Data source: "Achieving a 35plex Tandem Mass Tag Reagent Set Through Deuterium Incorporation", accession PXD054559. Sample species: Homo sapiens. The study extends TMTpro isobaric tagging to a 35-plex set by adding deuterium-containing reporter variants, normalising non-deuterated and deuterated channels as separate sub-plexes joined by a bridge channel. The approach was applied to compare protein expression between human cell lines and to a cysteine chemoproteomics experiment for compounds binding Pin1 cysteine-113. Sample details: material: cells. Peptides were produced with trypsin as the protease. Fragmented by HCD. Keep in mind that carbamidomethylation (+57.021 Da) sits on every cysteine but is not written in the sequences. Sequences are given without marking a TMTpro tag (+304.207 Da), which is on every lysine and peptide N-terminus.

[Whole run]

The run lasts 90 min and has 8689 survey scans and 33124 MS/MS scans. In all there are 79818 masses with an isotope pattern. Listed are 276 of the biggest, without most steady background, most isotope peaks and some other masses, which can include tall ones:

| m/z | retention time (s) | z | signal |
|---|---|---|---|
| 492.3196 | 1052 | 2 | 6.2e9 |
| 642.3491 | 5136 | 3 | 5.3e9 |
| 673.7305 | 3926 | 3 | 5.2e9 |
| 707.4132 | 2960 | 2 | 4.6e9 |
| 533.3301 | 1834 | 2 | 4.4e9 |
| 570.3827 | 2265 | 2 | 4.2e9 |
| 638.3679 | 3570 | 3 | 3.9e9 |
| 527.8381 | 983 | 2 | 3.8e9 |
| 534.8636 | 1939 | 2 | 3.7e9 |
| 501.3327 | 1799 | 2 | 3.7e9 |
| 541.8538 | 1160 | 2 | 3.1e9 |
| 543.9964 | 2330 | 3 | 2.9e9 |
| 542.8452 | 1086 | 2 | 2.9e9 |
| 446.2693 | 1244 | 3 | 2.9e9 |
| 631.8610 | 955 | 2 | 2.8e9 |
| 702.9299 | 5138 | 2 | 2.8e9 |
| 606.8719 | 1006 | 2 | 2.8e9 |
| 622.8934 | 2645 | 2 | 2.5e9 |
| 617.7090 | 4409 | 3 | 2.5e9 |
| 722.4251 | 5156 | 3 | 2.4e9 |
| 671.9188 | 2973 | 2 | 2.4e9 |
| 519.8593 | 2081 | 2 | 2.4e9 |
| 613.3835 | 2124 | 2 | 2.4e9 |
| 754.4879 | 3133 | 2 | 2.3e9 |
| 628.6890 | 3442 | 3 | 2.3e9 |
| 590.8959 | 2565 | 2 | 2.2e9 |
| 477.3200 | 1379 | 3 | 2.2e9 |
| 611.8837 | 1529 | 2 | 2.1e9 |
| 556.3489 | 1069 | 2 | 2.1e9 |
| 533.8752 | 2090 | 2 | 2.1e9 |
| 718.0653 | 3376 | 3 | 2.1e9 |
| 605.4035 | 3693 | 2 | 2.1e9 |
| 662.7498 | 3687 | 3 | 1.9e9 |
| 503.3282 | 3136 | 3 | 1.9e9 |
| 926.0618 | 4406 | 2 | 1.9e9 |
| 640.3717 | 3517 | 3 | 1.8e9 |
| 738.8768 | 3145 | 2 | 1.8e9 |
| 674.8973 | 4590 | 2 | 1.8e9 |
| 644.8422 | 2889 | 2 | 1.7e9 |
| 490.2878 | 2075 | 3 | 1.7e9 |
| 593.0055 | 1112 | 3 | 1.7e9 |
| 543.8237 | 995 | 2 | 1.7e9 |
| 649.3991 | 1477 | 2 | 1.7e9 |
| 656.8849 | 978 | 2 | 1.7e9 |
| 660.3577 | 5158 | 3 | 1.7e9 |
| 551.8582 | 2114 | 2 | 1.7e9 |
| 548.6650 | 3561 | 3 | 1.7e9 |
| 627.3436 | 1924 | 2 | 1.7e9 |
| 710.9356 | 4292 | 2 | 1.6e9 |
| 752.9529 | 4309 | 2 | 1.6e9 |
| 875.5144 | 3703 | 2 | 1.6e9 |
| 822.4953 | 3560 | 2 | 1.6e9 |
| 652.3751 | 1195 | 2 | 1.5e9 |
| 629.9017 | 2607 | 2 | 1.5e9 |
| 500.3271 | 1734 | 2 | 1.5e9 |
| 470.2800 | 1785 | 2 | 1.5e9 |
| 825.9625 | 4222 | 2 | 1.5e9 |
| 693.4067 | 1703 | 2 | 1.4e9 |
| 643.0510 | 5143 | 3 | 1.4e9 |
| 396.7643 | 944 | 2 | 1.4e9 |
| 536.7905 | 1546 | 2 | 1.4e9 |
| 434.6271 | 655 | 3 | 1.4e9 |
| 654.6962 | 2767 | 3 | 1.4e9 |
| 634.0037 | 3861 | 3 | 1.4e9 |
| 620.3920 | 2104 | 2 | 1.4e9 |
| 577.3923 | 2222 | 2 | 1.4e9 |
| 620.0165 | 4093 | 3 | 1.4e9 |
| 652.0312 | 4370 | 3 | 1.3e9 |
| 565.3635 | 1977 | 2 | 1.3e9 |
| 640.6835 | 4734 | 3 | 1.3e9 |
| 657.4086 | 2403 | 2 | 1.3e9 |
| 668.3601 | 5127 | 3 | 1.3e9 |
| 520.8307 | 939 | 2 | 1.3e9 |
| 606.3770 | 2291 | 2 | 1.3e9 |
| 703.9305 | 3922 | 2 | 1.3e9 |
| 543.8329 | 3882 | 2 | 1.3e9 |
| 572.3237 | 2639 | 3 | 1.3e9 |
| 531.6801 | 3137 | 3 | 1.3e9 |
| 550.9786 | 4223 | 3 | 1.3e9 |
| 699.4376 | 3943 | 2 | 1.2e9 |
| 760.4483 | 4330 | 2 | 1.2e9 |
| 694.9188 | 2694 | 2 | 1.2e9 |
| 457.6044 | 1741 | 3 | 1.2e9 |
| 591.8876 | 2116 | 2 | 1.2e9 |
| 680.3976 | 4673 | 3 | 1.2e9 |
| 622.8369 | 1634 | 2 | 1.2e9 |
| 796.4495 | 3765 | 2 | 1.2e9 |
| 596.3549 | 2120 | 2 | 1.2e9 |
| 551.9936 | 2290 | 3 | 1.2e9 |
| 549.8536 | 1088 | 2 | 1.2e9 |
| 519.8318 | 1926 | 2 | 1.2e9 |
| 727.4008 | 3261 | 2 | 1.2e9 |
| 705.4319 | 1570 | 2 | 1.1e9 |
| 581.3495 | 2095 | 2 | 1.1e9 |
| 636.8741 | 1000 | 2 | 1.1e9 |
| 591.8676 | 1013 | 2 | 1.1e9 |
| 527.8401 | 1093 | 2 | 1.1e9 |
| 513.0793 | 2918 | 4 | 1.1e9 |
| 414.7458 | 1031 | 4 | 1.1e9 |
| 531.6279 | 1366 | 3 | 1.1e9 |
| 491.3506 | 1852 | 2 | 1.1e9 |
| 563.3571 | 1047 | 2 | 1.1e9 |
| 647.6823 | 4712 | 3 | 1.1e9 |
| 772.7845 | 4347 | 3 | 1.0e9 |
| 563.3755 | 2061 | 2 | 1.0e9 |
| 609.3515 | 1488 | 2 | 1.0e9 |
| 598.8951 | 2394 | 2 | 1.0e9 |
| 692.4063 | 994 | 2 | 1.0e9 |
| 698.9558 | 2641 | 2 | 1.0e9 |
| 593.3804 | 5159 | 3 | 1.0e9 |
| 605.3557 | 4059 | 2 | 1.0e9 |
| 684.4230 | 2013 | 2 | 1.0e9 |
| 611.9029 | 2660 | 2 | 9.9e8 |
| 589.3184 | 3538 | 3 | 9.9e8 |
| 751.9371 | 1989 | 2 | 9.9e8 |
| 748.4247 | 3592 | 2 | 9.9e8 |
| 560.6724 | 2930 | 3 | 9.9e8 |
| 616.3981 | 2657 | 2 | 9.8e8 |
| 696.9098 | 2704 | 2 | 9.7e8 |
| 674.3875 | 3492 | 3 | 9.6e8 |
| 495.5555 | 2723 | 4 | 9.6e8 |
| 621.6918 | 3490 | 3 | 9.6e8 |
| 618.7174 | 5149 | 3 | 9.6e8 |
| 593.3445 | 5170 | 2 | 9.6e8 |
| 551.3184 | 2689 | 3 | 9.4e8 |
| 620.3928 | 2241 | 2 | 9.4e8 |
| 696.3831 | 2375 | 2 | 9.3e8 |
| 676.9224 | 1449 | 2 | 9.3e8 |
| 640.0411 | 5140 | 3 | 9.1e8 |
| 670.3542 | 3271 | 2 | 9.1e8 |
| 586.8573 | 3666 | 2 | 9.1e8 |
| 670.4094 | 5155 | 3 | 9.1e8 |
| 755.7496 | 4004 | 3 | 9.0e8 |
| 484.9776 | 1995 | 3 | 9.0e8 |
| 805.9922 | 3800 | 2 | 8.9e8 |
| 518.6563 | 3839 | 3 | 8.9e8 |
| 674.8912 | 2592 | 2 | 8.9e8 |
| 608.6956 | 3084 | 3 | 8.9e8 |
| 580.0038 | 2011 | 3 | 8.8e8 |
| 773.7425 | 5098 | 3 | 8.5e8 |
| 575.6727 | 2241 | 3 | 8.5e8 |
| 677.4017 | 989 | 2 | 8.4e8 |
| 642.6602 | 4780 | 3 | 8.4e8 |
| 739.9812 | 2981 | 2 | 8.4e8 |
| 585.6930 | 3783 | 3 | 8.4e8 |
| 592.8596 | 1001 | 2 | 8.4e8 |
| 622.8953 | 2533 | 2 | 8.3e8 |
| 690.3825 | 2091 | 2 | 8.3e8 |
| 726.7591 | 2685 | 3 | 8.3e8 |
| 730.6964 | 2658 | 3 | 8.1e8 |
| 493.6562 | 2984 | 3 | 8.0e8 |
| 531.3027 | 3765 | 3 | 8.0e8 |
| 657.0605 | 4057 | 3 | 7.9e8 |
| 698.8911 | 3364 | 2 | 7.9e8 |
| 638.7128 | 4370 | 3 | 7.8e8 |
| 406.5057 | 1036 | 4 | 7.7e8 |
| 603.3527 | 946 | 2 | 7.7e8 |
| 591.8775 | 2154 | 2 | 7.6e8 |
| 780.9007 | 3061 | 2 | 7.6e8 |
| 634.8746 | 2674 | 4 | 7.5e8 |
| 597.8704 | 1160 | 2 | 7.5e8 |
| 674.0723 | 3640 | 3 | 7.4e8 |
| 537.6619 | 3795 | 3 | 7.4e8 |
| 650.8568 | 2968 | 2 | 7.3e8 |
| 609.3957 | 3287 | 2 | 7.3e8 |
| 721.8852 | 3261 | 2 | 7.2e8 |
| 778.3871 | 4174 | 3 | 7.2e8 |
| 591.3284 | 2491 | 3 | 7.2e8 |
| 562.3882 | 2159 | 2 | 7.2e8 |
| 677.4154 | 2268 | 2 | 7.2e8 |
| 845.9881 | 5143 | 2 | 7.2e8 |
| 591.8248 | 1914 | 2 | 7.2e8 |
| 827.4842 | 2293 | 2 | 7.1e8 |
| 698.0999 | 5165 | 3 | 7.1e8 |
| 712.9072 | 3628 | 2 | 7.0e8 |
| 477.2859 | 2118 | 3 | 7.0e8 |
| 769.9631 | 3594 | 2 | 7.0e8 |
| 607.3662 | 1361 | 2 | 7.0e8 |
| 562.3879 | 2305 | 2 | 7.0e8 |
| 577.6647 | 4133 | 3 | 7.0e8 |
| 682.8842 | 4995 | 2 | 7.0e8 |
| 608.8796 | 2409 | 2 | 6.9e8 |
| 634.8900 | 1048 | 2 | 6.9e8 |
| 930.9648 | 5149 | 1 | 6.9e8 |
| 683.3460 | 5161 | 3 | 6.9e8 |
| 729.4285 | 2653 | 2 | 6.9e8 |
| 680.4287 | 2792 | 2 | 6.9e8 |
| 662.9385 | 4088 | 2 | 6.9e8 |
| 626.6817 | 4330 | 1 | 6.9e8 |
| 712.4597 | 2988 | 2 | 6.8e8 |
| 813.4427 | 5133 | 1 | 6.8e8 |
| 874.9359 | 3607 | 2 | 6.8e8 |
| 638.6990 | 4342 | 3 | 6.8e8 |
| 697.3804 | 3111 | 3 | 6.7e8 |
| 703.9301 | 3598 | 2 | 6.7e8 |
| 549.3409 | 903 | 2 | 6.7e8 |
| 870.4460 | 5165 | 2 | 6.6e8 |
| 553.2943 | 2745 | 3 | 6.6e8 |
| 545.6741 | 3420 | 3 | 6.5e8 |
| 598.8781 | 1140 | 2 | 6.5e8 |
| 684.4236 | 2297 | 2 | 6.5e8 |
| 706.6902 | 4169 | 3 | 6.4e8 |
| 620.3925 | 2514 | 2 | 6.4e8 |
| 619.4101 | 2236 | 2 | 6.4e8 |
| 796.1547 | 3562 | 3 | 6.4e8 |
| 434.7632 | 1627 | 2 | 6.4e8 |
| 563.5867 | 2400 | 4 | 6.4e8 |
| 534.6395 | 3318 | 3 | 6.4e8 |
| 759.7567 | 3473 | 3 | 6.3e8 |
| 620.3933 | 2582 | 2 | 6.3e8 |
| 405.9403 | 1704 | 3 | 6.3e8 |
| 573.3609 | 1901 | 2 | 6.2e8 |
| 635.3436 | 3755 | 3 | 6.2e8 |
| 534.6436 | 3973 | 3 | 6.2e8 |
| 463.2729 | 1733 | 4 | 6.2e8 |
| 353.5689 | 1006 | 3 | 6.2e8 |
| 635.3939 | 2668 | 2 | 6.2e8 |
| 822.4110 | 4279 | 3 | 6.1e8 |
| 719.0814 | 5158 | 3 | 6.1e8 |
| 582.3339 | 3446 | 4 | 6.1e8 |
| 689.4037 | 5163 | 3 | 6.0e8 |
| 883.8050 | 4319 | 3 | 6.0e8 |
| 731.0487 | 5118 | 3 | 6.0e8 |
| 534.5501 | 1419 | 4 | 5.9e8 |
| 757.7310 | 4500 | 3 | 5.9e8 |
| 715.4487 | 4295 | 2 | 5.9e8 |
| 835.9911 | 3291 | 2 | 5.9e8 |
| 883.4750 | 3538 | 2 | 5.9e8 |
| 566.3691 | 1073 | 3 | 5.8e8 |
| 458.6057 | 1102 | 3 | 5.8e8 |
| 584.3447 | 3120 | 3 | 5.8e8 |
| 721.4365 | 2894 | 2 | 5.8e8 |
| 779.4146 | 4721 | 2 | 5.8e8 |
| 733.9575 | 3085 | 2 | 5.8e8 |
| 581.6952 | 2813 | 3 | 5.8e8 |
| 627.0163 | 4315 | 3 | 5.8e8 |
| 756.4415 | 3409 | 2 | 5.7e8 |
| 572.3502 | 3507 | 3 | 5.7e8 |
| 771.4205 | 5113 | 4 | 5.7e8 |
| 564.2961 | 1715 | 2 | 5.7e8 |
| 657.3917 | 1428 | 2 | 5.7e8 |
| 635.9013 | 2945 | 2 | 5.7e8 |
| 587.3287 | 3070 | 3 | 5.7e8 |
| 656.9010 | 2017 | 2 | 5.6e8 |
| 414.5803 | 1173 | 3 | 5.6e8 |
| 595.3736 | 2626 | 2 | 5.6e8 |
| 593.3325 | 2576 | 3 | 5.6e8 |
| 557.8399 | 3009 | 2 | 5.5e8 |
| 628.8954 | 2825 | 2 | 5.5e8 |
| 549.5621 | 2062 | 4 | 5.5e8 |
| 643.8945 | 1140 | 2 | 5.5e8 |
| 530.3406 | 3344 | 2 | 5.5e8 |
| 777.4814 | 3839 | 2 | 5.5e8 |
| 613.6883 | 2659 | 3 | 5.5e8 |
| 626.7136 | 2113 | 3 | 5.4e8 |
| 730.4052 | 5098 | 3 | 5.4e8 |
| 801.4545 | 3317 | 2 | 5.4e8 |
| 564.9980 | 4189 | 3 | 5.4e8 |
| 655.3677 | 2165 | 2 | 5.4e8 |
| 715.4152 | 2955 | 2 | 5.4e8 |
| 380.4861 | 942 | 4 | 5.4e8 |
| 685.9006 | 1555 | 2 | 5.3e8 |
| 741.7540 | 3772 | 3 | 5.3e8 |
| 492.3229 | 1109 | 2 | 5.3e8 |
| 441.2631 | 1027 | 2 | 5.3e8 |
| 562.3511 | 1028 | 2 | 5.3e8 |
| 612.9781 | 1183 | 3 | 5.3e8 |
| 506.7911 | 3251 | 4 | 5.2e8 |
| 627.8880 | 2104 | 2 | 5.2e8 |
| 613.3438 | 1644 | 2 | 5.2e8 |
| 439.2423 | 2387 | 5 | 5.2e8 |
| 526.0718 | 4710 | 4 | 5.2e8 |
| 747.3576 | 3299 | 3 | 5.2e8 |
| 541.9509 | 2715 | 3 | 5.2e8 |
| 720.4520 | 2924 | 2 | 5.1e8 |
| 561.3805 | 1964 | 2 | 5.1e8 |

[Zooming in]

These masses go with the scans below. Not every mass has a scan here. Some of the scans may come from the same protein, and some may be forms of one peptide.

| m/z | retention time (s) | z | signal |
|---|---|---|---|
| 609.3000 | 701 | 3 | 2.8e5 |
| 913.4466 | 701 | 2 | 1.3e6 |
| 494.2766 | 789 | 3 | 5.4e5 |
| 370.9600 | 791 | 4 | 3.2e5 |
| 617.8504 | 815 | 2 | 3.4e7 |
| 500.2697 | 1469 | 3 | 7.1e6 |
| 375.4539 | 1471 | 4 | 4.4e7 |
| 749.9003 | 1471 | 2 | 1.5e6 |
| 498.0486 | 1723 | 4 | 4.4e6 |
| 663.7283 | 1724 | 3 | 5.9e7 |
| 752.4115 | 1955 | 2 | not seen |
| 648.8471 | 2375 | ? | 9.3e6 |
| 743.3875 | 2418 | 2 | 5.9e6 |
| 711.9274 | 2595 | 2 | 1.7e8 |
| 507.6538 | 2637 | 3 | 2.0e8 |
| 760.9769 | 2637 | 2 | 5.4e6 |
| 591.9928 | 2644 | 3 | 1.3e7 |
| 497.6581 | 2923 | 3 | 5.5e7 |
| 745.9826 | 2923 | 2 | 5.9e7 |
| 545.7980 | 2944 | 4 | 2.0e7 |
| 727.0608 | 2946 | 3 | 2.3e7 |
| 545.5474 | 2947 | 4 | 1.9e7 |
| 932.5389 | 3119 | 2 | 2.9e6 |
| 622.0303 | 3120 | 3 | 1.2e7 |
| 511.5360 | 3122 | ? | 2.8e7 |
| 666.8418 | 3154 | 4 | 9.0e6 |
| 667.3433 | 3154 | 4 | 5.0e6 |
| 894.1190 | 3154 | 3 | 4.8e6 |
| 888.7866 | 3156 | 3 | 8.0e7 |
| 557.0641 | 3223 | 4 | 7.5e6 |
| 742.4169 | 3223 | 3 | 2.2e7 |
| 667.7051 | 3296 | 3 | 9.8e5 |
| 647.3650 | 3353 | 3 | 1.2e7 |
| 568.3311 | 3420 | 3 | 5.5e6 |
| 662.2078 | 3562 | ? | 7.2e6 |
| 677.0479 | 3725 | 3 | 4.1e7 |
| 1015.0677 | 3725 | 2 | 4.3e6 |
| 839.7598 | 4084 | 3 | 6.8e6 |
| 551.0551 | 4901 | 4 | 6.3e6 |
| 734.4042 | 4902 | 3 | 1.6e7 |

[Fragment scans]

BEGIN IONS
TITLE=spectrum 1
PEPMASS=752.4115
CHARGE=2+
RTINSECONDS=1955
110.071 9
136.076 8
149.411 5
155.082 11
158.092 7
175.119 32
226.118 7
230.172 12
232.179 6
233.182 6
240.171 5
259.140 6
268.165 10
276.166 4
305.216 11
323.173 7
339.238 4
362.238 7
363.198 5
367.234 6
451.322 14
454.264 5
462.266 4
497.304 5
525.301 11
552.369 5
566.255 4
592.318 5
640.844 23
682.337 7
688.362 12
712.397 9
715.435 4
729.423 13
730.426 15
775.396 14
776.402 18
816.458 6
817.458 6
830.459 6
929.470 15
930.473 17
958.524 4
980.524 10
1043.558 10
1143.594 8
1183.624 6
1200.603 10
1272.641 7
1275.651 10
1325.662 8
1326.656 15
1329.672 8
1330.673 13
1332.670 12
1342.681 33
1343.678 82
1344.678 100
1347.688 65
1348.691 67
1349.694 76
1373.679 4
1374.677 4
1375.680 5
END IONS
Match: GYYSPGIVSTR
Certainty: 0.99
Peak labels:
mz,ion
136.08,Imm-Y
158.09,y1-17
175.12,y1
259.14,y2-17
276.17,y2
305.22,tag ion
362.24,b1
363.20,y3
462.27,y4
497.30,a2
525.30,b2
688.36,b3
712.40,y7-17
729.42,y7
775.40,b4
816.46,y8
817.46,y8 isotope
929.47,b6
930.47,b6 isotope

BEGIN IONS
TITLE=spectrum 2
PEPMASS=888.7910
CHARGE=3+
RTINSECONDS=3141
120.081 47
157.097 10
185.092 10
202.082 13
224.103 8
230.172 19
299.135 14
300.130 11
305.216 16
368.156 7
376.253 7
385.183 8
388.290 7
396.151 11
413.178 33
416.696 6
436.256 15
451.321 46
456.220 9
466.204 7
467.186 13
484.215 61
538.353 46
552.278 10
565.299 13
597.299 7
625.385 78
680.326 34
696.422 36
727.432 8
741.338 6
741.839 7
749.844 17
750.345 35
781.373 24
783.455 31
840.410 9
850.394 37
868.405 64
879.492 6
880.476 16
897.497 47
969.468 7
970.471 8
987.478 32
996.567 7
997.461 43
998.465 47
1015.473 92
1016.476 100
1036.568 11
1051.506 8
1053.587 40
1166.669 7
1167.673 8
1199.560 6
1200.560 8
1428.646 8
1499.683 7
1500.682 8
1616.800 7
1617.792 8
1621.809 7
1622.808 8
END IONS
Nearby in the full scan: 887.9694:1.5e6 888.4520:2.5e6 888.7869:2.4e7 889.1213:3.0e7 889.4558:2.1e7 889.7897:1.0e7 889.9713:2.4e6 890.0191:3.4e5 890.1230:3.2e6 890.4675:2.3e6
Match: MEDTSFPSGGNAIGVNSASSK
Certainty: 0.99
Peak labels:
mz,ion
120.08,Imm-F
157.10,int. GV
185.09,int. PS
202.08,int. NS
299.14,int. PSGG
300.13,int. GGNA
305.22,tag ion
413.18,int. PSGGN
436.26,b1
451.32,y1
484.22,int. PSGGNA
538.35,y2
565.30,b2
625.39,y3
680.33,b3
696.42,y4
781.37,b4
783.46,y5
840.41,a5
850.39,b5-18
868.41,b5
879.49,y6-18
880.48,y6-17
897.50,y6
987.48,a6
996.57,y7
997.46,b6-18
998.47,b6-18 isotope
1015.47,b6
1016.48,b6 isotope
1036.57,y8-17
1053.59,y8
1166.67,y9
1167.67,y9 isotope
1199.56,b8
1200.56,b8 isotope

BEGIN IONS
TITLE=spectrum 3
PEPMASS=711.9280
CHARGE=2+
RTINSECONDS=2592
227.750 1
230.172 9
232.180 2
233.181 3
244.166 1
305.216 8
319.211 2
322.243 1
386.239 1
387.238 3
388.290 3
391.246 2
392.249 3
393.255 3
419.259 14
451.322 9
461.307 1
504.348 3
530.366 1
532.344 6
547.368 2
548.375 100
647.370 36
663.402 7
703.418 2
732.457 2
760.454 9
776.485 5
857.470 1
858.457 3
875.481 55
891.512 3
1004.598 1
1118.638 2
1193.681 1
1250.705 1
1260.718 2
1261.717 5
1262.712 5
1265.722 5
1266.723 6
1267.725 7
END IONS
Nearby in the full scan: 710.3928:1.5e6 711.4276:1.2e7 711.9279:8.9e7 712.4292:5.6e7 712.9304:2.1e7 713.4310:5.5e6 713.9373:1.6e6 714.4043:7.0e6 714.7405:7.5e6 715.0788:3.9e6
Match: NLDIDPK
Certainty: 0.99
Peak labels:
mz,ion
305.22,tag ion
419.26,b1
451.32,y1
504.35,a2
530.37,y2-18
532.34,b2
548.38,y2
647.37,b3
663.40,y3
703.42,precursor-17^2
732.46,a4
760.45,b4
776.49,y4
857.47,b5-18
858.46,b5-17
875.48,b5
891.51,y5
1004.60,y6

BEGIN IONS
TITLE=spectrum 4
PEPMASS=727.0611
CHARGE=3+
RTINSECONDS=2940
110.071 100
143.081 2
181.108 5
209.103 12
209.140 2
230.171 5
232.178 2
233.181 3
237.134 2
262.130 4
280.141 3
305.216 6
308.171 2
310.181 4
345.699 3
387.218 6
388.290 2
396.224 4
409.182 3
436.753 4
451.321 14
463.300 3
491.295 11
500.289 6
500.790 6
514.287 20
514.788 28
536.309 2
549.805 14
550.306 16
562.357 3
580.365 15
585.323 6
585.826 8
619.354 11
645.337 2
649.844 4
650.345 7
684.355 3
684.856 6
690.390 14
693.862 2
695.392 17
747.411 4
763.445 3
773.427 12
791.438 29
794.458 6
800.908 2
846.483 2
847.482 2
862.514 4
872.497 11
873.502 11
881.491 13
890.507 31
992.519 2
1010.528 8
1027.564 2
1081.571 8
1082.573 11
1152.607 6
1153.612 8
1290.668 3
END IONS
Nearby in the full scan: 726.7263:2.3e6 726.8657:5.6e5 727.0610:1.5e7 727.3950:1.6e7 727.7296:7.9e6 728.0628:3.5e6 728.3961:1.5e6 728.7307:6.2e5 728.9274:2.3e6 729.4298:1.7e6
Match: WQATVHAAESVDEK
Certainty: 0.99
Peak labels:
mz,ion
110.07,Imm-H
143.08,int. AA
181.11,int. HA-28
209.10,int. HA
209.14,int. VH-28
237.13,int. VH
280.14,int. HAA
305.22,tag ion
308.17,int. VHA
409.18,int. HAAE
451.32,y1
463.30,a1
491.30,b1
514.29,b6^2
549.81,b7^2
550.31,b7^2 isotope
562.36,y2-18
580.37,y2
585.32,b8^2
585.83,b8^2 isotope
619.35,b2
645.34,y9^2
649.84,b9^2
684.36,b10-18^2
690.39,b3
695.39,y3
763.45,a4
773.43,b4-18
791.44,b4
794.46,y4
862.51,a5
872.50,b5-18
873.50,b5-18 isotope
881.49,y5
890.51,b5
992.52,y6-18
1010.53,y6
1027.56,b6
1081.57,y7
1082.57,y7 isotope
1152.61,y8
1153.61,y8 isotope

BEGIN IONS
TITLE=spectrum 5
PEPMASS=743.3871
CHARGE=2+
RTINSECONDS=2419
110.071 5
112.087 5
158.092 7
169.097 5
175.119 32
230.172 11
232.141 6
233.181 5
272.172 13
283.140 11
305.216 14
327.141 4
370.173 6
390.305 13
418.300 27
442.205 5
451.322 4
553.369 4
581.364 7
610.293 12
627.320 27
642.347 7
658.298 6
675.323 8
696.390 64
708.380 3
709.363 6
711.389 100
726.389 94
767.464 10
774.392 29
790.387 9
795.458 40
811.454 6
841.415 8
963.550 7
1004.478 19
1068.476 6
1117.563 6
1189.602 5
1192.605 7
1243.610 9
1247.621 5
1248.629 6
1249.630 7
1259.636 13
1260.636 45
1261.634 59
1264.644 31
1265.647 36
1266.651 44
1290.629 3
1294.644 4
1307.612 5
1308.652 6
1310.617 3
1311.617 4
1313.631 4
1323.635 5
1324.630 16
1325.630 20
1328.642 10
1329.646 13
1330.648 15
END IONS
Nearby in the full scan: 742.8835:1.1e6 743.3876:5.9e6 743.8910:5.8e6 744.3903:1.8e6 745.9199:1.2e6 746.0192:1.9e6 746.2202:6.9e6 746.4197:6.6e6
Match: LYDVPANSM(+15.99)R
Certainty: 0.99
Peak labels:
mz,ion
112.09,Imm-R-17
158.09,y1-17
175.12,y1
283.14,int. PAN
305.22,tag ion
370.17,int. PANS
390.31,a1
418.30,b1
553.37,a2
581.36,b2
627.32,y6-64
696.39,b3
711.39,precursor-64^2
726.39,y7-64
767.46,a4
790.39,y7
795.46,b4
841.42,y8-64
963.55,b6
1004.48,y9-64
1068.48,y9
1294.64,b9-17

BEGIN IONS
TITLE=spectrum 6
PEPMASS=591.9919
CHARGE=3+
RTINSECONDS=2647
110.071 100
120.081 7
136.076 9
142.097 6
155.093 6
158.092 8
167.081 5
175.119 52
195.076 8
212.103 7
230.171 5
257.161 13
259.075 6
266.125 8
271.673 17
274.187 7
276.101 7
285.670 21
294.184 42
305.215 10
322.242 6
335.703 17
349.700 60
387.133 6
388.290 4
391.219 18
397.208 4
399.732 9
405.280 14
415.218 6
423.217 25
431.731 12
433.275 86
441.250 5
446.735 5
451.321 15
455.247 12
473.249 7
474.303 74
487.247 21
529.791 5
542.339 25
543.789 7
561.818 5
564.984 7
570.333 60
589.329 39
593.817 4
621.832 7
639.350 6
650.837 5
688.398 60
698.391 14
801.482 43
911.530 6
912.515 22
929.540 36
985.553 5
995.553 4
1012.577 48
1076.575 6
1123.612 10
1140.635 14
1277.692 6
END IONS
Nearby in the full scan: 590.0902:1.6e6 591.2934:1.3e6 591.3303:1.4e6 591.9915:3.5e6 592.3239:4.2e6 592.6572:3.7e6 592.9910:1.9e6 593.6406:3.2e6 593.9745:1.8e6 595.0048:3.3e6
Match: QHQM(+15.99)QLVDSIVR
Certainty: 0.99
Peak labels:
mz,ion
110.07,Imm-H
158.09,y1-17
175.12,y1
257.16,y2-17
266.13,int. HQ
274.19,y2
276.10,int. QM(+15.99)
285.67,b2^2
305.22,tag ion
349.70,b3^2
405.28,a1
415.22,int. LVDS
423.22,b4^2
433.28,b1
474.30,y4
487.25,b5^2
529.79,y9-18^2
542.34,a2
543.79,b6^2
570.33,b2
589.33,y5
593.82,y10-18^2
650.84,b8^2
688.40,y6
698.39,b3
801.48,y7
911.53,y8-18
912.52,y8-17
929.54,y8
1012.58,y9-64
1076.58,y9
1140.64,y10-64
1277.69,y11-64

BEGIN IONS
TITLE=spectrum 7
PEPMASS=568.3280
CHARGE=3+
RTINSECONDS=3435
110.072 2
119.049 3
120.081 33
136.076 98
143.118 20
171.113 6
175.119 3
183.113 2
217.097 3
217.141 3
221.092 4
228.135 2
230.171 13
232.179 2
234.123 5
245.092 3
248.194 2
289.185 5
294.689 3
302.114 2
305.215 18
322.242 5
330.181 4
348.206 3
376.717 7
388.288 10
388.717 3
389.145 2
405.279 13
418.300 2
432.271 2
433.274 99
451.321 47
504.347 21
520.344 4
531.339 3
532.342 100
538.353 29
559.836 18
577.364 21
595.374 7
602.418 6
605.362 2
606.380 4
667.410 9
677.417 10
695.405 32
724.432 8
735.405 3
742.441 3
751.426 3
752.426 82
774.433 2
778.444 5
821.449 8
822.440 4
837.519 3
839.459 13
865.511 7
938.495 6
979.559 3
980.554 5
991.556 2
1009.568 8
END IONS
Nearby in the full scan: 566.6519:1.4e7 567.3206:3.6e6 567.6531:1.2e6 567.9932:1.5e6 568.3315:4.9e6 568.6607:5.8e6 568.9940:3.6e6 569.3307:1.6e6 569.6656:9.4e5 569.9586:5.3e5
Match: none found

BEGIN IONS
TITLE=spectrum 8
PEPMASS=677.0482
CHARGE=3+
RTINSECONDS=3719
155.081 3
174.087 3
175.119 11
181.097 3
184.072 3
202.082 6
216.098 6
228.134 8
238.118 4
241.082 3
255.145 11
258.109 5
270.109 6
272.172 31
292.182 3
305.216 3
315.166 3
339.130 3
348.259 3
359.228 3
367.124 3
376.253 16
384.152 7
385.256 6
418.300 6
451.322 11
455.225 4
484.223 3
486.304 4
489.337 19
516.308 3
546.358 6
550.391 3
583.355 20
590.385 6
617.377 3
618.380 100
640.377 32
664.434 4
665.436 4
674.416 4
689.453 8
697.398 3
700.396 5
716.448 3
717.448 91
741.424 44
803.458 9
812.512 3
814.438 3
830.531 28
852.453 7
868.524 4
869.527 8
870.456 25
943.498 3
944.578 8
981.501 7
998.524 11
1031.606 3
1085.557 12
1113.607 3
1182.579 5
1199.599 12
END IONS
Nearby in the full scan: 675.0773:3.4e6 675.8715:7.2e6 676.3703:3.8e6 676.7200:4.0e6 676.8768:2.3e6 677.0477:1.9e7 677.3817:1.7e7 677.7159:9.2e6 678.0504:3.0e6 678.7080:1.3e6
Match: ALEVLNSQETGPTLPR
Certainty: 0.99
Peak labels:
mz,ion
155.08,int. GP
174.09,int. NS-28
175.12,y1
184.07,int. NS-18
202.08,int. NS
216.10,int. SQ
228.13,int. LN
255.15,y2-17
258.11,int. QE
272.17,y2
292.18,y5^2
305.22,tag ion
315.17,int. LNS
348.26,a1
376.25,b1
385.26,y3
486.30,y4
489.34,b2
583.36,y5
590.39,a3
618.38,b3
640.38,y6
689.45,a4
717.45,b4
741.42,y7
812.51,b5-18
830.53,b5
852.45,y8-18
944.58,b6
981.50,y9-17
998.52,y9
1031.61,b7
1085.56,y10
1182.58,y11-17
1199.60,y11

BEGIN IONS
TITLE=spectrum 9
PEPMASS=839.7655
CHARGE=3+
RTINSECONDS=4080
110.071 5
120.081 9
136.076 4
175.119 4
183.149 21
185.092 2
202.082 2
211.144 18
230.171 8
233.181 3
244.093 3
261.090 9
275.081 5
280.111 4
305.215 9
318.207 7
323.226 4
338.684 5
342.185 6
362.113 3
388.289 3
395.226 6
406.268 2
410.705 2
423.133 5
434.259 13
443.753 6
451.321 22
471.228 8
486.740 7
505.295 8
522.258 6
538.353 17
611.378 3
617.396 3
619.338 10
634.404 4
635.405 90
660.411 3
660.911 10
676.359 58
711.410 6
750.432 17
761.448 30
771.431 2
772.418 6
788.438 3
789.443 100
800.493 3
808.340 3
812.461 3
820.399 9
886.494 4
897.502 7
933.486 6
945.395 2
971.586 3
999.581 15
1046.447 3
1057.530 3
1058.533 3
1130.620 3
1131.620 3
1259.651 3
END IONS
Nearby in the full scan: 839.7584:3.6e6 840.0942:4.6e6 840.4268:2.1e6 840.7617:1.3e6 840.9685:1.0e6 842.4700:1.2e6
Match: EANGLPIMESNCFDPSK
Certainty: 0.90
Peak labels:
mz,ion
120.08,Imm-F
183.15,int. LP-28
185.09,int. PS
202.08,int. SN
211.14,int. LP
261.09,int. ME
275.08,int. NC
305.22,tag ion
318.21,y3^2
342.19,int. PIM
362.11,int. SNC
423.13,int. CFD
434.26,b1
451.32,y1
471.23,int. PIME
505.30,b2
538.35,y2
617.40,y3-18
619.34,b3
635.41,y3
676.36,b4
750.43,y4
761.45,a5
771.43,b5-18
772.42,b5-17
789.44,b5
886.49,b6
897.50,y5
971.59,a7
999.58,b7
1057.53,y6
1058.53,y6 isotope
1130.62,b8
1131.62,b8 isotope

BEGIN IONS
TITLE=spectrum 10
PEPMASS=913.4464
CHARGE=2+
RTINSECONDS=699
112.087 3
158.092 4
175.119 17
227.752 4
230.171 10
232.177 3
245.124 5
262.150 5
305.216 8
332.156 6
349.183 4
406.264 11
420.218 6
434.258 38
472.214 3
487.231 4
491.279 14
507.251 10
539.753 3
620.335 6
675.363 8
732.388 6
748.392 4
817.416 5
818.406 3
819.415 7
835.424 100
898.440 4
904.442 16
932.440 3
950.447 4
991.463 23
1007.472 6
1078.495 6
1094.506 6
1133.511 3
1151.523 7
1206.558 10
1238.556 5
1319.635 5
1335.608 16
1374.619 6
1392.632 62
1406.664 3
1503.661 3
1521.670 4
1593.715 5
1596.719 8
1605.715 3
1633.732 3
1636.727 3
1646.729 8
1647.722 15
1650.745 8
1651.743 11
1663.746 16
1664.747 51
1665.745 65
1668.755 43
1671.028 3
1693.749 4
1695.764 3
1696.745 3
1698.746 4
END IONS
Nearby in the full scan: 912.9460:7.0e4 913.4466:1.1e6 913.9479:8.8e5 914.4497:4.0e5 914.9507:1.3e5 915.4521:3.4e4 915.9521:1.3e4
Match: EGPSGSGDSQLSASSR
Certainty: 0.99
Peak labels:
mz,ion
112.09,Imm-R-17
158.09,y1-17
175.12,y1
245.12,y2-17
262.15,y2
305.22,tag ion
332.16,y3-17
349.18,y3
406.26,a1
420.22,y4
434.26,b1
491.28,b2
507.25,y5
620.34,y6
675.36,b4
732.39,b5
748.39,y7
817.42,y8-18
818.41,y8-17
819.42,b6
835.42,y8
904.44,precursor-18^2
932.44,y9-18
950.45,y9
991.46,b8
1007.47,y10
1078.50,b9
1094.51,y11
1133.51,y12-18
1151.52,y12
1206.56,b10
1238.56,y13
1319.64,b11
1335.61,y14
1374.62,y15-18
1392.63,y15
1406.66,b12

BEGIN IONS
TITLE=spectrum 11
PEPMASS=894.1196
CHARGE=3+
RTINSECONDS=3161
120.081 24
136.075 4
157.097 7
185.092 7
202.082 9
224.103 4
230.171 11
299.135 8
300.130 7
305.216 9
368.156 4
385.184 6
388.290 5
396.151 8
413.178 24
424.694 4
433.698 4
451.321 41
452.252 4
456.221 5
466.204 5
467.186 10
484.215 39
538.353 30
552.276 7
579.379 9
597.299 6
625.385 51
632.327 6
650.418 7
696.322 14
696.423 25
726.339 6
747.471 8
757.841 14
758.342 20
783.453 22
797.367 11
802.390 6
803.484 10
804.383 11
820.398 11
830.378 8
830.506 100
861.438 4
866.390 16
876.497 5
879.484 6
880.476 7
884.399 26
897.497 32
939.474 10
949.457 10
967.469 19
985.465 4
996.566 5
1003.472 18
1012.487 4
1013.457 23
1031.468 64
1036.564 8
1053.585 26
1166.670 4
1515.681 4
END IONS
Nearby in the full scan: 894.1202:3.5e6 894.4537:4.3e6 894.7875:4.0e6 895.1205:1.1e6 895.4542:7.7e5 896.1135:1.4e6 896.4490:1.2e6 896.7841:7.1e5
Compared with scan 2, this peptide measures about 15.99 Da heavier. The peaks in common include that scan's y2, y3, y4, y5, y6, y7, y8 and y9. Moved by the same mass: that scan's b1 to 452.25, b3 to 696.32, b4 to 797.37, b5 to 884.40, b6 to 1031.47.
Match: M(+15.99)EDTSFPSGGNAIGVNSASSK
Certainty: 0.99
Peak labels:
mz,ion
120.08,Imm-F
157.10,int. GV
185.09,int. PS
202.08,int. NS
299.14,int. PSGG
300.13,int. GGNA
305.22,tag ion
413.18,int. PSGGN
451.32,y1
452.25,b1
484.22,int. PSGGNA
538.35,y2
625.39,y3
696.32,b3
696.42,y4
783.45,y5
797.37,b4
820.40,b5-64
866.39,b5-18
879.48,y6-18
880.48,y6-17
884.40,b5
897.50,y6
967.47,b6-64
996.57,y7
1003.47,a6
1013.46,b6-18
1031.47,b6
1036.56,y8-17
1053.59,y8
1166.67,y9

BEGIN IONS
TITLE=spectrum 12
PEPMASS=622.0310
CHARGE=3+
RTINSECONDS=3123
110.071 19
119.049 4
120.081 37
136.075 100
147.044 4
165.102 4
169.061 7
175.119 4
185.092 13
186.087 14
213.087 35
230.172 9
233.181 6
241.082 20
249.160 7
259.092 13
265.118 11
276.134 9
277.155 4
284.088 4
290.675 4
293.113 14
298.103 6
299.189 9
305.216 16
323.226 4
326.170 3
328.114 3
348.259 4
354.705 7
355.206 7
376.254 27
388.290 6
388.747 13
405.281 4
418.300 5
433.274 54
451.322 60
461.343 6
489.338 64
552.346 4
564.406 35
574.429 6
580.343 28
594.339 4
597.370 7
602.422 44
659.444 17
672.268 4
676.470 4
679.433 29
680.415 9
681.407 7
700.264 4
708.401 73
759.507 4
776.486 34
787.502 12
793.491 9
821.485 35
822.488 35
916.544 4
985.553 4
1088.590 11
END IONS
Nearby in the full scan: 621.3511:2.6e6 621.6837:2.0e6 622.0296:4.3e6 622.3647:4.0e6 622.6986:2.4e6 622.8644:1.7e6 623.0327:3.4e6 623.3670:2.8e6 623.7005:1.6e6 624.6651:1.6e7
Match: ALIGQEGDPDLK
Certainty: 0.99
Peak labels:
mz,ion
305.22,tag ion
326.17,int. PDL
328.11,int. DPD
348.26,a1
376.25,b1
388.75,y4^2
451.32,y1
461.34,a2
489.34,b2
564.41,y2
574.43,a3
602.42,b3
659.44,b4
679.43,y3
759.51,a5
776.49,y4
787.50,b5
916.54,b6
1088.59,b8

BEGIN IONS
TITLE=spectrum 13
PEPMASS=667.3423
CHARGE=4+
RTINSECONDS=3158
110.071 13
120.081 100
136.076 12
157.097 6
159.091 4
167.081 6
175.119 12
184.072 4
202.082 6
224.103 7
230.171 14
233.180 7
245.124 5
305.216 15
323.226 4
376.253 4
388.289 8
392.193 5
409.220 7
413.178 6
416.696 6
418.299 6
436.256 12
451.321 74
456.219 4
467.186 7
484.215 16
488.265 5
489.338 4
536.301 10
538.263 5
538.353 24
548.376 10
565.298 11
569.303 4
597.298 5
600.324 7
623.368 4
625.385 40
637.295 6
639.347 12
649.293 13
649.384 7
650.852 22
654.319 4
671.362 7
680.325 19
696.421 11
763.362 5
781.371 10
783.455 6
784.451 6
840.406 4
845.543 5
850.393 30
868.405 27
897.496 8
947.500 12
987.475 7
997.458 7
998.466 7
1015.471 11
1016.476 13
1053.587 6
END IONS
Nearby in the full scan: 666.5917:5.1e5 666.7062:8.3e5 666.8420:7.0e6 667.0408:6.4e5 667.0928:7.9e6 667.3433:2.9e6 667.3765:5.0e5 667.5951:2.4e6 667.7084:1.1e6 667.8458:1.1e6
Match: MEDTSFPSGGNAIGVNSASSK via the M+2 peak
Certainty: 0.90
Other contenders: MEDTSFPSGGN(+0.98)AIGVNSASSK via the M+1 peak [0.10]
Peak labels (best match):
mz,ion
120.08,Imm-F
157.10,int. GV
184.07,int. NS-18
202.08,int. NS
305.22,tag ion
413.18,int. PSGGN
436.26,b1
451.32,y1
484.22,int. PSGGNA
538.35,y2
565.30,b2
625.39,y3
680.33,b3
696.42,y4
763.36,b4-18
781.37,b4
783.46,y5
784.45,y5 isotope
840.41,a5
850.39,b5-18
868.41,b5
897.50,y6
987.48,a6
997.46,b6-18
998.47,b6-18 isotope
1015.47,b6
1016.48,b6 isotope
1053.59,y8

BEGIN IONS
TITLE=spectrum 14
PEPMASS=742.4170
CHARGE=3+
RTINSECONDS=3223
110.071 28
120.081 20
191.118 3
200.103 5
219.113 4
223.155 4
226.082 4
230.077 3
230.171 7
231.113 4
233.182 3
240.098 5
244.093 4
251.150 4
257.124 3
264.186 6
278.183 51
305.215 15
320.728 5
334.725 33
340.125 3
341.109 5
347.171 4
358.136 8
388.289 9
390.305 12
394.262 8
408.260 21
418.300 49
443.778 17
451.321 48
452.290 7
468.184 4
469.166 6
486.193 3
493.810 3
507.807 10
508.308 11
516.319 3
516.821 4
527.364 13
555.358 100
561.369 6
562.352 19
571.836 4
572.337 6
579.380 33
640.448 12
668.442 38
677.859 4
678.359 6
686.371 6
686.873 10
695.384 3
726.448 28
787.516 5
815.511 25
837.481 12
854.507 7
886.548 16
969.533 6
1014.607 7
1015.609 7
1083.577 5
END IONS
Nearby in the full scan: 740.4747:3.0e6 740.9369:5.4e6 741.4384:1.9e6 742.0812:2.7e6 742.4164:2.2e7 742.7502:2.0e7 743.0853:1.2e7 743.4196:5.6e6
Match: IHIFAQQNDQFQK
Certainty: 0.99
Peak labels:
mz,ion
110.07,Imm-H
120.08,Imm-F
191.12,int. FA-28
200.10,int. AQ
219.11,int. FA
223.16,int. HI-28
230.08,int. ND
244.09,int. DQ
251.15,int. HI
257.12,int. QQ
278.18,b2^2
305.22,tag ion
334.73,b3^2
347.17,int. FAQ
358.14,int. QND
390.31,a1
408.26,b4^2
418.30,b1
443.78,b5^2
451.32,y1
486.19,int. QQND
507.81,b6^2
508.31,b6^2 isotope
527.36,a2
555.36,b2
561.37,y2-18
562.35,y2-17
571.84,b7^2
572.34,b7^2 isotope
579.38,y2
640.45,a3
668.44,b3
677.86,b9-17^2
678.36,b9-17^2 isotope
686.37,b9^2
686.87,b9^2 isotope
726.45,y3
787.52,a4
815.51,b4
837.48,y4-17
854.51,y4
886.55,b5
969.53,y5
1014.61,b6
1015.61,b6 isotope
1083.58,y6

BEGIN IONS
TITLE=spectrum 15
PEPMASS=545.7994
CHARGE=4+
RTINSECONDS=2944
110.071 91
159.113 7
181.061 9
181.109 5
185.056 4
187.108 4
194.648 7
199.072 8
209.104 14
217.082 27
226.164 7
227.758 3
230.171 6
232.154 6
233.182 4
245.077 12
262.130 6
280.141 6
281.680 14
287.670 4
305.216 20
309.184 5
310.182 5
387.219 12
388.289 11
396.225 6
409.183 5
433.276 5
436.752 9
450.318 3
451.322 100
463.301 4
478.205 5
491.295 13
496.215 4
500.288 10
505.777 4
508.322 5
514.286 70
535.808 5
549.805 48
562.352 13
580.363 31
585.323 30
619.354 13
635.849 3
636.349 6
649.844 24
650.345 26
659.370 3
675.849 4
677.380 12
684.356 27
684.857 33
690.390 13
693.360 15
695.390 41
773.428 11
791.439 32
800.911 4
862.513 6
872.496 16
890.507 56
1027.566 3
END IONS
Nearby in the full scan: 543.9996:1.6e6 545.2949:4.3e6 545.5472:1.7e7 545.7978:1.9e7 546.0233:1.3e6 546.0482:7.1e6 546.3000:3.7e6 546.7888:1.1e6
Match: WQATVHAAESVDEK via the M+1 peak
Certainty: 0.99
Peak labels:
mz,ion
110.07,Imm-H
159.11,int. SV-28
181.11,int. HA-28
187.11,int. SV
199.07,int. ES-18
209.10,int. HA
217.08,int. ES
226.16,y1^2
245.08,int. DE
280.14,int. HAA
281.68,y2-18^2
305.22,tag ion
409.18,int. HAAE
451.32,y1
463.30,a1
491.30,b1
514.29,b6^2
549.81,b7^2
562.35,y2-18
580.36,y2
585.32,b8^2
619.35,b2
649.84,b9^2
650.35,b9^2 isotope
677.38,y3-18
684.36,b10-18^2
684.86,b10-18^2 isotope
690.39,b3
693.36,b10^2
695.39,y3
773.43,b4-18
791.44,b4
862.51,a5
872.50,b5-18
890.51,b5
1027.57,b6

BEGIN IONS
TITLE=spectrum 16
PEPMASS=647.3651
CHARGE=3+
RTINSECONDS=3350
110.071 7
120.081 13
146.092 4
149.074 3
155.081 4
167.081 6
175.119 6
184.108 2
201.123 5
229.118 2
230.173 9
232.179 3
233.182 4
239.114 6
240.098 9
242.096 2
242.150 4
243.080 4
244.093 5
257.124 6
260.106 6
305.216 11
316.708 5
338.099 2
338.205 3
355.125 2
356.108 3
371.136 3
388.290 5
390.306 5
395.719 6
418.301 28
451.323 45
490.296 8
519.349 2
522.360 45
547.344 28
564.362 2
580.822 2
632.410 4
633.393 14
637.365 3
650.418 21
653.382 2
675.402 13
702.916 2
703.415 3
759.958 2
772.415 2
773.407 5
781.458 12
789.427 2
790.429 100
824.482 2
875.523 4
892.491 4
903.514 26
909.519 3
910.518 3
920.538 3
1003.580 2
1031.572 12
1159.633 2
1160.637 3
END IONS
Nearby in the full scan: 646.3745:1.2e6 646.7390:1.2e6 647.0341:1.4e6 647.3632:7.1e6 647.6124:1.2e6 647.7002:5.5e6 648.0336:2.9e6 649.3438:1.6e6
Match: LEQDLQQMQAK
Certainty: 0.99
Peak labels:
mz,ion
201.12,int. DL-28
229.12,int. DL
242.15,int. LQ
244.09,int. QD
257.12,int. QQ
260.11,int. QM
305.22,tag ion
390.31,a1
418.30,b1
451.32,y1
519.35,a2
522.36,y2
547.34,b2
632.41,y3-18
633.39,y3-17
650.42,y3
675.40,b3
772.42,b4-18
773.41,b4-17
781.46,y4
790.43,b4
875.52,a5
892.49,y5-17
903.51,b5
909.52,y5
910.52,y5 isotope
1003.58,a6
1031.57,b6
1159.63,b7

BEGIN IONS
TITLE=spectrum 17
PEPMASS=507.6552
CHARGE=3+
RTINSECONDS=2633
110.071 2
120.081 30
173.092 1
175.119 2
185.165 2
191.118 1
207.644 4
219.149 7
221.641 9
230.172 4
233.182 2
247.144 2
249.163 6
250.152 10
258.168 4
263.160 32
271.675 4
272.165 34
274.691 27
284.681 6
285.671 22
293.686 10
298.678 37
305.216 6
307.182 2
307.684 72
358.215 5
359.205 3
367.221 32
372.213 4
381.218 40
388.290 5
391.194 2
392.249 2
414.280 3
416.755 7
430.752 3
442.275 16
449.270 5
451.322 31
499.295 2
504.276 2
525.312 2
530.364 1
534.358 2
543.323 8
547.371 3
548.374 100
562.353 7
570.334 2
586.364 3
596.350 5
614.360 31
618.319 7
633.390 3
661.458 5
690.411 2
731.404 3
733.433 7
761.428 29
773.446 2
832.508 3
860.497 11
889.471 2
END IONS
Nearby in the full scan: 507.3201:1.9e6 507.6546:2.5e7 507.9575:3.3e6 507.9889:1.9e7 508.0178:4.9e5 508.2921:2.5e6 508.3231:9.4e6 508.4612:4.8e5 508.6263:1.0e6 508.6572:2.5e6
Match: HTAFVIPK
Certainty: 0.99
Peak labels:
mz,ion
110.07,Imm-H
120.08,Imm-F
173.09,int. TA
219.15,int. FV-28
221.64,b1^2
247.14,int. FV
263.16,b2-18^2
272.17,b2^2
274.69,y2^2
298.68,b3-18^2
305.22,tag ion
307.68,b3^2
372.21,b4-18^2
381.22,b4^2
414.28,a1
430.75,b5^2
442.28,b1
451.32,y1
525.31,b2-18
530.36,y2-18
543.32,b2
548.37,y2
586.36,a3
596.35,b3-18
614.36,b3
661.46,y3
733.43,a4
761.43,b4
832.51,a5
860.50,b5

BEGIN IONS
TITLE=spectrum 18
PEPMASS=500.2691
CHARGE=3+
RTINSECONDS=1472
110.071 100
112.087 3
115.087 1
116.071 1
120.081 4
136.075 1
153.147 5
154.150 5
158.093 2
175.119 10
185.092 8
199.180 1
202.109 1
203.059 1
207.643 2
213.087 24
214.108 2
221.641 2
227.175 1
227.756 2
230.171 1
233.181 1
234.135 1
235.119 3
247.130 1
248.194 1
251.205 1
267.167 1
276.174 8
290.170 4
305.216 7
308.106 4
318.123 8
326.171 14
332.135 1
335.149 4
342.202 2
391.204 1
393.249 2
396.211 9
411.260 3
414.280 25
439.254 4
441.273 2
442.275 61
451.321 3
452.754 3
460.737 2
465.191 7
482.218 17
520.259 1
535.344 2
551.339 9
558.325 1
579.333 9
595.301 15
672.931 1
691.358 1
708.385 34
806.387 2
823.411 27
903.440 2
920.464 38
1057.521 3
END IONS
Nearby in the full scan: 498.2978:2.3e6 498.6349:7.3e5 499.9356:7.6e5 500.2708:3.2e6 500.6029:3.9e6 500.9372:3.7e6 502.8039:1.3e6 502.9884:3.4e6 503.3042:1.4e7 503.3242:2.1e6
Match: HHPDLIFCR
Certainty: 0.99
Peak labels:
mz,ion
110.07,Imm-H
112.09,Imm-R-17
120.08,Imm-F
158.09,y1-17
175.12,y1
185.09,int. PD-28
199.18,int. LI-28
213.09,int. PD
221.64,b1^2
227.18,int. LI
235.12,int. HP
290.17,b2^2
305.22,tag ion
308.11,int. FC
318.12,y2-17
326.17,int. PDL
335.15,y2
342.20,int. DLI
396.21,b4^2
414.28,a1
439.25,int. PDLI
442.28,b1
452.75,b5^2
460.74,y7^2
465.19,y3-17
482.22,y3
520.26,y8-18^2
551.34,a2
579.33,b2
595.30,y4
691.36,y5-17
708.39,y5
806.39,y6-17
823.41,y6
903.44,y7-17
920.46,y7
1057.52,y8

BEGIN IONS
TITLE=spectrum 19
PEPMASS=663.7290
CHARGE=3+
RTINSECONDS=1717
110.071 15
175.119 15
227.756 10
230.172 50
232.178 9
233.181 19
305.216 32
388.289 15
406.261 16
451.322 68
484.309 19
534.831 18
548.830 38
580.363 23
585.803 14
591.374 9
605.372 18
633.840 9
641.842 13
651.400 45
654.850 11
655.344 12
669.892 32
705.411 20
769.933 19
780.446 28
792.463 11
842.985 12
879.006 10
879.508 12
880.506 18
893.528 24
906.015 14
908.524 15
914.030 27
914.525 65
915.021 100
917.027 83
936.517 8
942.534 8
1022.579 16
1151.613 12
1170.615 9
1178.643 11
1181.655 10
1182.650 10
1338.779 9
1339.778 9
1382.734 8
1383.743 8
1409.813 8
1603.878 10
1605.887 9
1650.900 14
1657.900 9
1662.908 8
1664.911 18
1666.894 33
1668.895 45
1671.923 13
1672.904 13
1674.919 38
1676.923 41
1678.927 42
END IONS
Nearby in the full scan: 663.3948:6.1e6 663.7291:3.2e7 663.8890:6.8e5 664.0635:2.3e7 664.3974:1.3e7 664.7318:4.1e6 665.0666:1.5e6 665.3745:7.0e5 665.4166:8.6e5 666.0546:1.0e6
Match: TKEELEAEK
Certainty: 0.99
Peak labels:
mz,ion
305.22,tag ion
406.26,b1
451.32,y1
484.31,b3^2
548.83,b4^2
580.36,y2
605.37,b5^2
651.40,y3
669.89,b6^2
705.41,b7^2
769.93,b8^2
780.45,y4
792.46,y8^2
893.53,y5
1022.58,y6
1151.61,y7
1338.78,b6
1339.78,b6 isotope
1409.81,b7

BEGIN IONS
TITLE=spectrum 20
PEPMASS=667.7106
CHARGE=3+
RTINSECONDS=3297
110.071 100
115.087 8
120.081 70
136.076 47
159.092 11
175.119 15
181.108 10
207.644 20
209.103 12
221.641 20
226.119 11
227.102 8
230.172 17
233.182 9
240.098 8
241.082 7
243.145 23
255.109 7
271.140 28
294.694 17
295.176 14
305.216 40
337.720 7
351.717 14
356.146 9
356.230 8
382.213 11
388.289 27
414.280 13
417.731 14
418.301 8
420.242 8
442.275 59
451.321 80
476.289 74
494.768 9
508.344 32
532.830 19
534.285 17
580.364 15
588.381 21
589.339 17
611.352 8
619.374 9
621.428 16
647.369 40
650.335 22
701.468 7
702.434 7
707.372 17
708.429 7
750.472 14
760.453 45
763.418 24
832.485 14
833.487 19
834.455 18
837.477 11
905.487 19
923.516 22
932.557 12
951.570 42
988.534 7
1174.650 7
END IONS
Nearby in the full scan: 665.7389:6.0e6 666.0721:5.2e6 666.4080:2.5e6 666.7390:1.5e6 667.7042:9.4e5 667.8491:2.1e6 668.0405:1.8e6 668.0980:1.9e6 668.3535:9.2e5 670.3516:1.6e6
Match: DNILYLQEQEK
Certainty: 0.98
Peak labels:
mz,ion
136.08,Imm-Y
305.22,tag ion
420.24,b1
451.32,y1
534.29,b2
580.36,y2
619.37,a3
647.37,b3
708.43,y3
760.45,b4
923.52,b5

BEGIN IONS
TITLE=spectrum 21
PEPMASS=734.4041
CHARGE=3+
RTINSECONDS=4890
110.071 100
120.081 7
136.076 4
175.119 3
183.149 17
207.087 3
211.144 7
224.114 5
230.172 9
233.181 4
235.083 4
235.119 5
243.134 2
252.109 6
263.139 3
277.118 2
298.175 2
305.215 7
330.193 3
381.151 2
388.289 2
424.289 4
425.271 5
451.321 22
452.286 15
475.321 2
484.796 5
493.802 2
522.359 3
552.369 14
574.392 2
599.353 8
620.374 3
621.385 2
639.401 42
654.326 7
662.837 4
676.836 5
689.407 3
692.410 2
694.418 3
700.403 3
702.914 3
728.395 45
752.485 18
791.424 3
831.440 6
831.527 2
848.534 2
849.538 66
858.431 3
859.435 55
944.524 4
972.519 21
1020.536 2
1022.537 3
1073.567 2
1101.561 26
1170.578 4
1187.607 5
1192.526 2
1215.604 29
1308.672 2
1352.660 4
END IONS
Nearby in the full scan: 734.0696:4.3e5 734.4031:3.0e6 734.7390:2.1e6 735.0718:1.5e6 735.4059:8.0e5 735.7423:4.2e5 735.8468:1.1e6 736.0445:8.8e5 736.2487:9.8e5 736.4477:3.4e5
Match: FFEMIENHPLSTK
Certainty: 0.99
Peak labels:
mz,ion
110.07,Imm-H
120.08,Imm-F
183.15,int. PL-28
211.14,int. PL
224.11,int. NH-28
235.12,int. HP
243.13,int. IE
252.11,int. NH
277.12,int. FE
298.18,int. PLS
305.22,tag ion
381.15,int. ENH
424.29,a1
425.27,y5^2
451.32,y1
452.29,b1
484.80,y6-18^2
493.80,y6^2
552.37,y2
599.35,b2
621.39,y3-18
639.40,y3
676.84,b8^2
700.40,a3
728.40,b3
752.49,y4
831.44,a4
831.53,y5-18
849.54,y5
859.44,b4
944.52,a5
972.52,b5
1073.57,a6
1101.56,b6
1187.61,a7
1215.60,b7
1352.66,b8

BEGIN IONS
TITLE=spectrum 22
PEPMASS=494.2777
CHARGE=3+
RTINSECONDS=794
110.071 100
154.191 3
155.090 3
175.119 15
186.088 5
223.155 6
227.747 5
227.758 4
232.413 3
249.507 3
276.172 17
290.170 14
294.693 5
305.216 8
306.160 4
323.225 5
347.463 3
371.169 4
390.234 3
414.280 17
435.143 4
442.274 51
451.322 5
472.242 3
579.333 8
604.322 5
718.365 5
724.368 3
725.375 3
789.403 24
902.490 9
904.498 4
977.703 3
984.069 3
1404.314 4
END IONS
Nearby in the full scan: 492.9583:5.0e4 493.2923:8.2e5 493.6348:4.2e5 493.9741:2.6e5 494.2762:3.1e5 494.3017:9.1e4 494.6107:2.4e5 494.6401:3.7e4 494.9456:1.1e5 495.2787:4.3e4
Match: HHIANANLMR
Certainty: 0.90
Peak labels:
mz,ion
110.07,Imm-H
175.12,y1
186.09,int. AN
290.17,b2^2
305.22,tag ion
306.16,y2
371.17,int. ANAN
414.28,a1
442.27,b1
579.33,b2
604.32,y5
718.37,y6
789.40,y7
902.49,y8

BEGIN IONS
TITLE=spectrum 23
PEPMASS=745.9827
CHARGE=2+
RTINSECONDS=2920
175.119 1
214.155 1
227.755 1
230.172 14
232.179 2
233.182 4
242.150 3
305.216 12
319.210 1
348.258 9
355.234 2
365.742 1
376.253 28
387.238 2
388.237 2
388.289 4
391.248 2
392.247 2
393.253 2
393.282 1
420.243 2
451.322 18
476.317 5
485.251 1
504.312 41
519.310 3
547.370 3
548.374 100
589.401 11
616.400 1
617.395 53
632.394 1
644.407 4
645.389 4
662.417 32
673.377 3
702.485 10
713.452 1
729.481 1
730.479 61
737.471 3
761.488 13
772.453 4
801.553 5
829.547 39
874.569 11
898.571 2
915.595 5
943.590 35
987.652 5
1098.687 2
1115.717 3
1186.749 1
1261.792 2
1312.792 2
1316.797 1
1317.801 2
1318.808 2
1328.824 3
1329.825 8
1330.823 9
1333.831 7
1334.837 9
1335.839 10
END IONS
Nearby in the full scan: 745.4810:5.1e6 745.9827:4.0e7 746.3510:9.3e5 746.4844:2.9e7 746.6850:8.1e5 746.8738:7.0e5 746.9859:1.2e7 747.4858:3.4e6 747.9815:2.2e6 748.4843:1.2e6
Match: AQLLVNPK
Certainty: 0.99
Peak labels:
mz,ion
214.16,int. QL-28
242.15,int. QL
305.22,tag ion
348.26,a1
355.23,int. QLL
376.25,b1
451.32,y1
476.32,a2
504.31,b2
548.37,y2
589.40,a3
617.40,b3
644.41,y3-18
645.39,y3-17
662.42,y3
702.49,a4
713.45,b4-17
730.48,b4
737.47,precursor-17^2
761.49,y4
801.55,a5
829.55,b5
874.57,y5
915.60,a6
943.59,b6
987.65,y6
1098.69,y7-17
1115.72,y7

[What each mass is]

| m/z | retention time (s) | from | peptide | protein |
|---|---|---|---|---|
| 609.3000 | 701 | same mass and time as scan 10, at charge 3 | EGPSGSGDSQLSASSR | GTF3C1 |
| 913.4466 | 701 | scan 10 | EGPSGSGDSQLSASSR | GTF3C1 |
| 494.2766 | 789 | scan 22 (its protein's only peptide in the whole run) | HHIANANLMR | DHPS (rests on one peptide) |
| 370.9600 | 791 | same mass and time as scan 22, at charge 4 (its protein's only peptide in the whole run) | HHIANANLMR | DHPS (rests on one peptide) |
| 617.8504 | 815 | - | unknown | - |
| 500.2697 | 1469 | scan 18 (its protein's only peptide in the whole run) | HHPDLIFCR | PHF5A (rests on one peptide) |
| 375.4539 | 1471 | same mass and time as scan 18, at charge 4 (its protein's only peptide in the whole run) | HHPDLIFCR | PHF5A (rests on one peptide) |
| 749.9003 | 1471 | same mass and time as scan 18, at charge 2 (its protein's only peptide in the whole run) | HHPDLIFCR | PHF5A (rests on one peptide) |
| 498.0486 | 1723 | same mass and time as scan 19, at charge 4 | TKEELEAEK | TPR |
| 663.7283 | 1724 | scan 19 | TKEELEAEK | TPR |
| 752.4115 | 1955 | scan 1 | GYYSPGIVSTR | GTF3C1 |
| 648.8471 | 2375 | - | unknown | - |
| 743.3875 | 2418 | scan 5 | LYDVPANSM(+15.99)R | BUB3 |
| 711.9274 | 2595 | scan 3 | NLDIDPK | LARP1 |
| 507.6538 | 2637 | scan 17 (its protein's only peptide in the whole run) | HTAFVIPK | MRPS9 (rests on one peptide) |
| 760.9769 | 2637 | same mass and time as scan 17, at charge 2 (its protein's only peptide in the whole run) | HTAFVIPK | MRPS9 (rests on one peptide) |
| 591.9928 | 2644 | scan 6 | QHQM(+15.99)QLVDSIVR | TPR |
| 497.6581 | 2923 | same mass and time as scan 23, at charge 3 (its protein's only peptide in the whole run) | AQLLVNPK | ORC2 (rests on one peptide) |
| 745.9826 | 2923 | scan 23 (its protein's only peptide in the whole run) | AQLLVNPK | ORC2 (rests on one peptide) |
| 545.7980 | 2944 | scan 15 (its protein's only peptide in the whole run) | WQATVHAAESVDEK via the M+1 peak | MRPS30 (rests on one peptide) |
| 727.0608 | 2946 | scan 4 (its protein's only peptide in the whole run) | WQATVHAAESVDEK | MRPS30 (rests on one peptide) |
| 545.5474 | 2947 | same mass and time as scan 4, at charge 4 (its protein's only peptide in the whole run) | WQATVHAAESVDEK | MRPS30 (rests on one peptide) |
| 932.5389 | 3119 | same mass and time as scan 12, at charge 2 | ALIGQEGDPDLK | GTF3C1 |
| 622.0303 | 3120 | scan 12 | ALIGQEGDPDLK | GTF3C1 |
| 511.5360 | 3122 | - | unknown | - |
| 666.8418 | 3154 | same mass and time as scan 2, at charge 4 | MEDTSFPSGGNAIGVNSASSK | ENAH |
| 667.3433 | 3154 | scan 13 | MEDTSFPSGGNAIGVNSASSK via the M+2 peak | ENAH |
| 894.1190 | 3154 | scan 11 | M(+15.99)EDTSFPSGGNAIGVNSASSK | ENAH |
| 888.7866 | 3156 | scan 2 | MEDTSFPSGGNAIGVNSASSK | ENAH |
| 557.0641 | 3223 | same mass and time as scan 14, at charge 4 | IHIFAQQNDQFQK | ELP2 |
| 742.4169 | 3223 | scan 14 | IHIFAQQNDQFQK | ELP2 |
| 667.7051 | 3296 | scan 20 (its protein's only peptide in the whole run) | DNILYLQEQEK | USP35 (rests on one peptide) |
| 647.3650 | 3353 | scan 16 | LEQDLQQMQAK | TPR |
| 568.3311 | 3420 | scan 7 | unknown | - |
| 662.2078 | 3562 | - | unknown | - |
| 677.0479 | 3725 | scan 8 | ALEVLNSQETGPTLPR | ENAH |
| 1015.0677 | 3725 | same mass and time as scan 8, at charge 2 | ALEVLNSQETGPTLPR | ENAH |
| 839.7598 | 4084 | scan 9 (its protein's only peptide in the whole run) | EANGLPIMESNCFDPSK | NDUFB11 (rests on one peptide) |
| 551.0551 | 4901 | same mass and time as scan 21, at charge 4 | FFEMIENHPLSTK | UBE4B |
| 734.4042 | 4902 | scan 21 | FFEMIENHPLSTK | UBE4B |

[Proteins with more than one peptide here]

- Scans 1, 10 and 12: 3 peptides of General transcription factor 3C polypeptide 1 (GTF3C1, Q12789). These scans cover residues 161-172, 743-758 and 1650-1660 of its 2109 residues.
- Scans 2, 8, 11 and 13: 2 peptides of Protein enabled homolog (ENAH, Q8N8S7). These scans cover residues 107-122 and 407-427 of its 591 residues.
- Scans 6, 16 and 19: 3 peptides of Nucleoprotein TPR (TPR, P12270). These scans cover residues 116-124, 598-609 and 1286-1296 of its 2363 residues.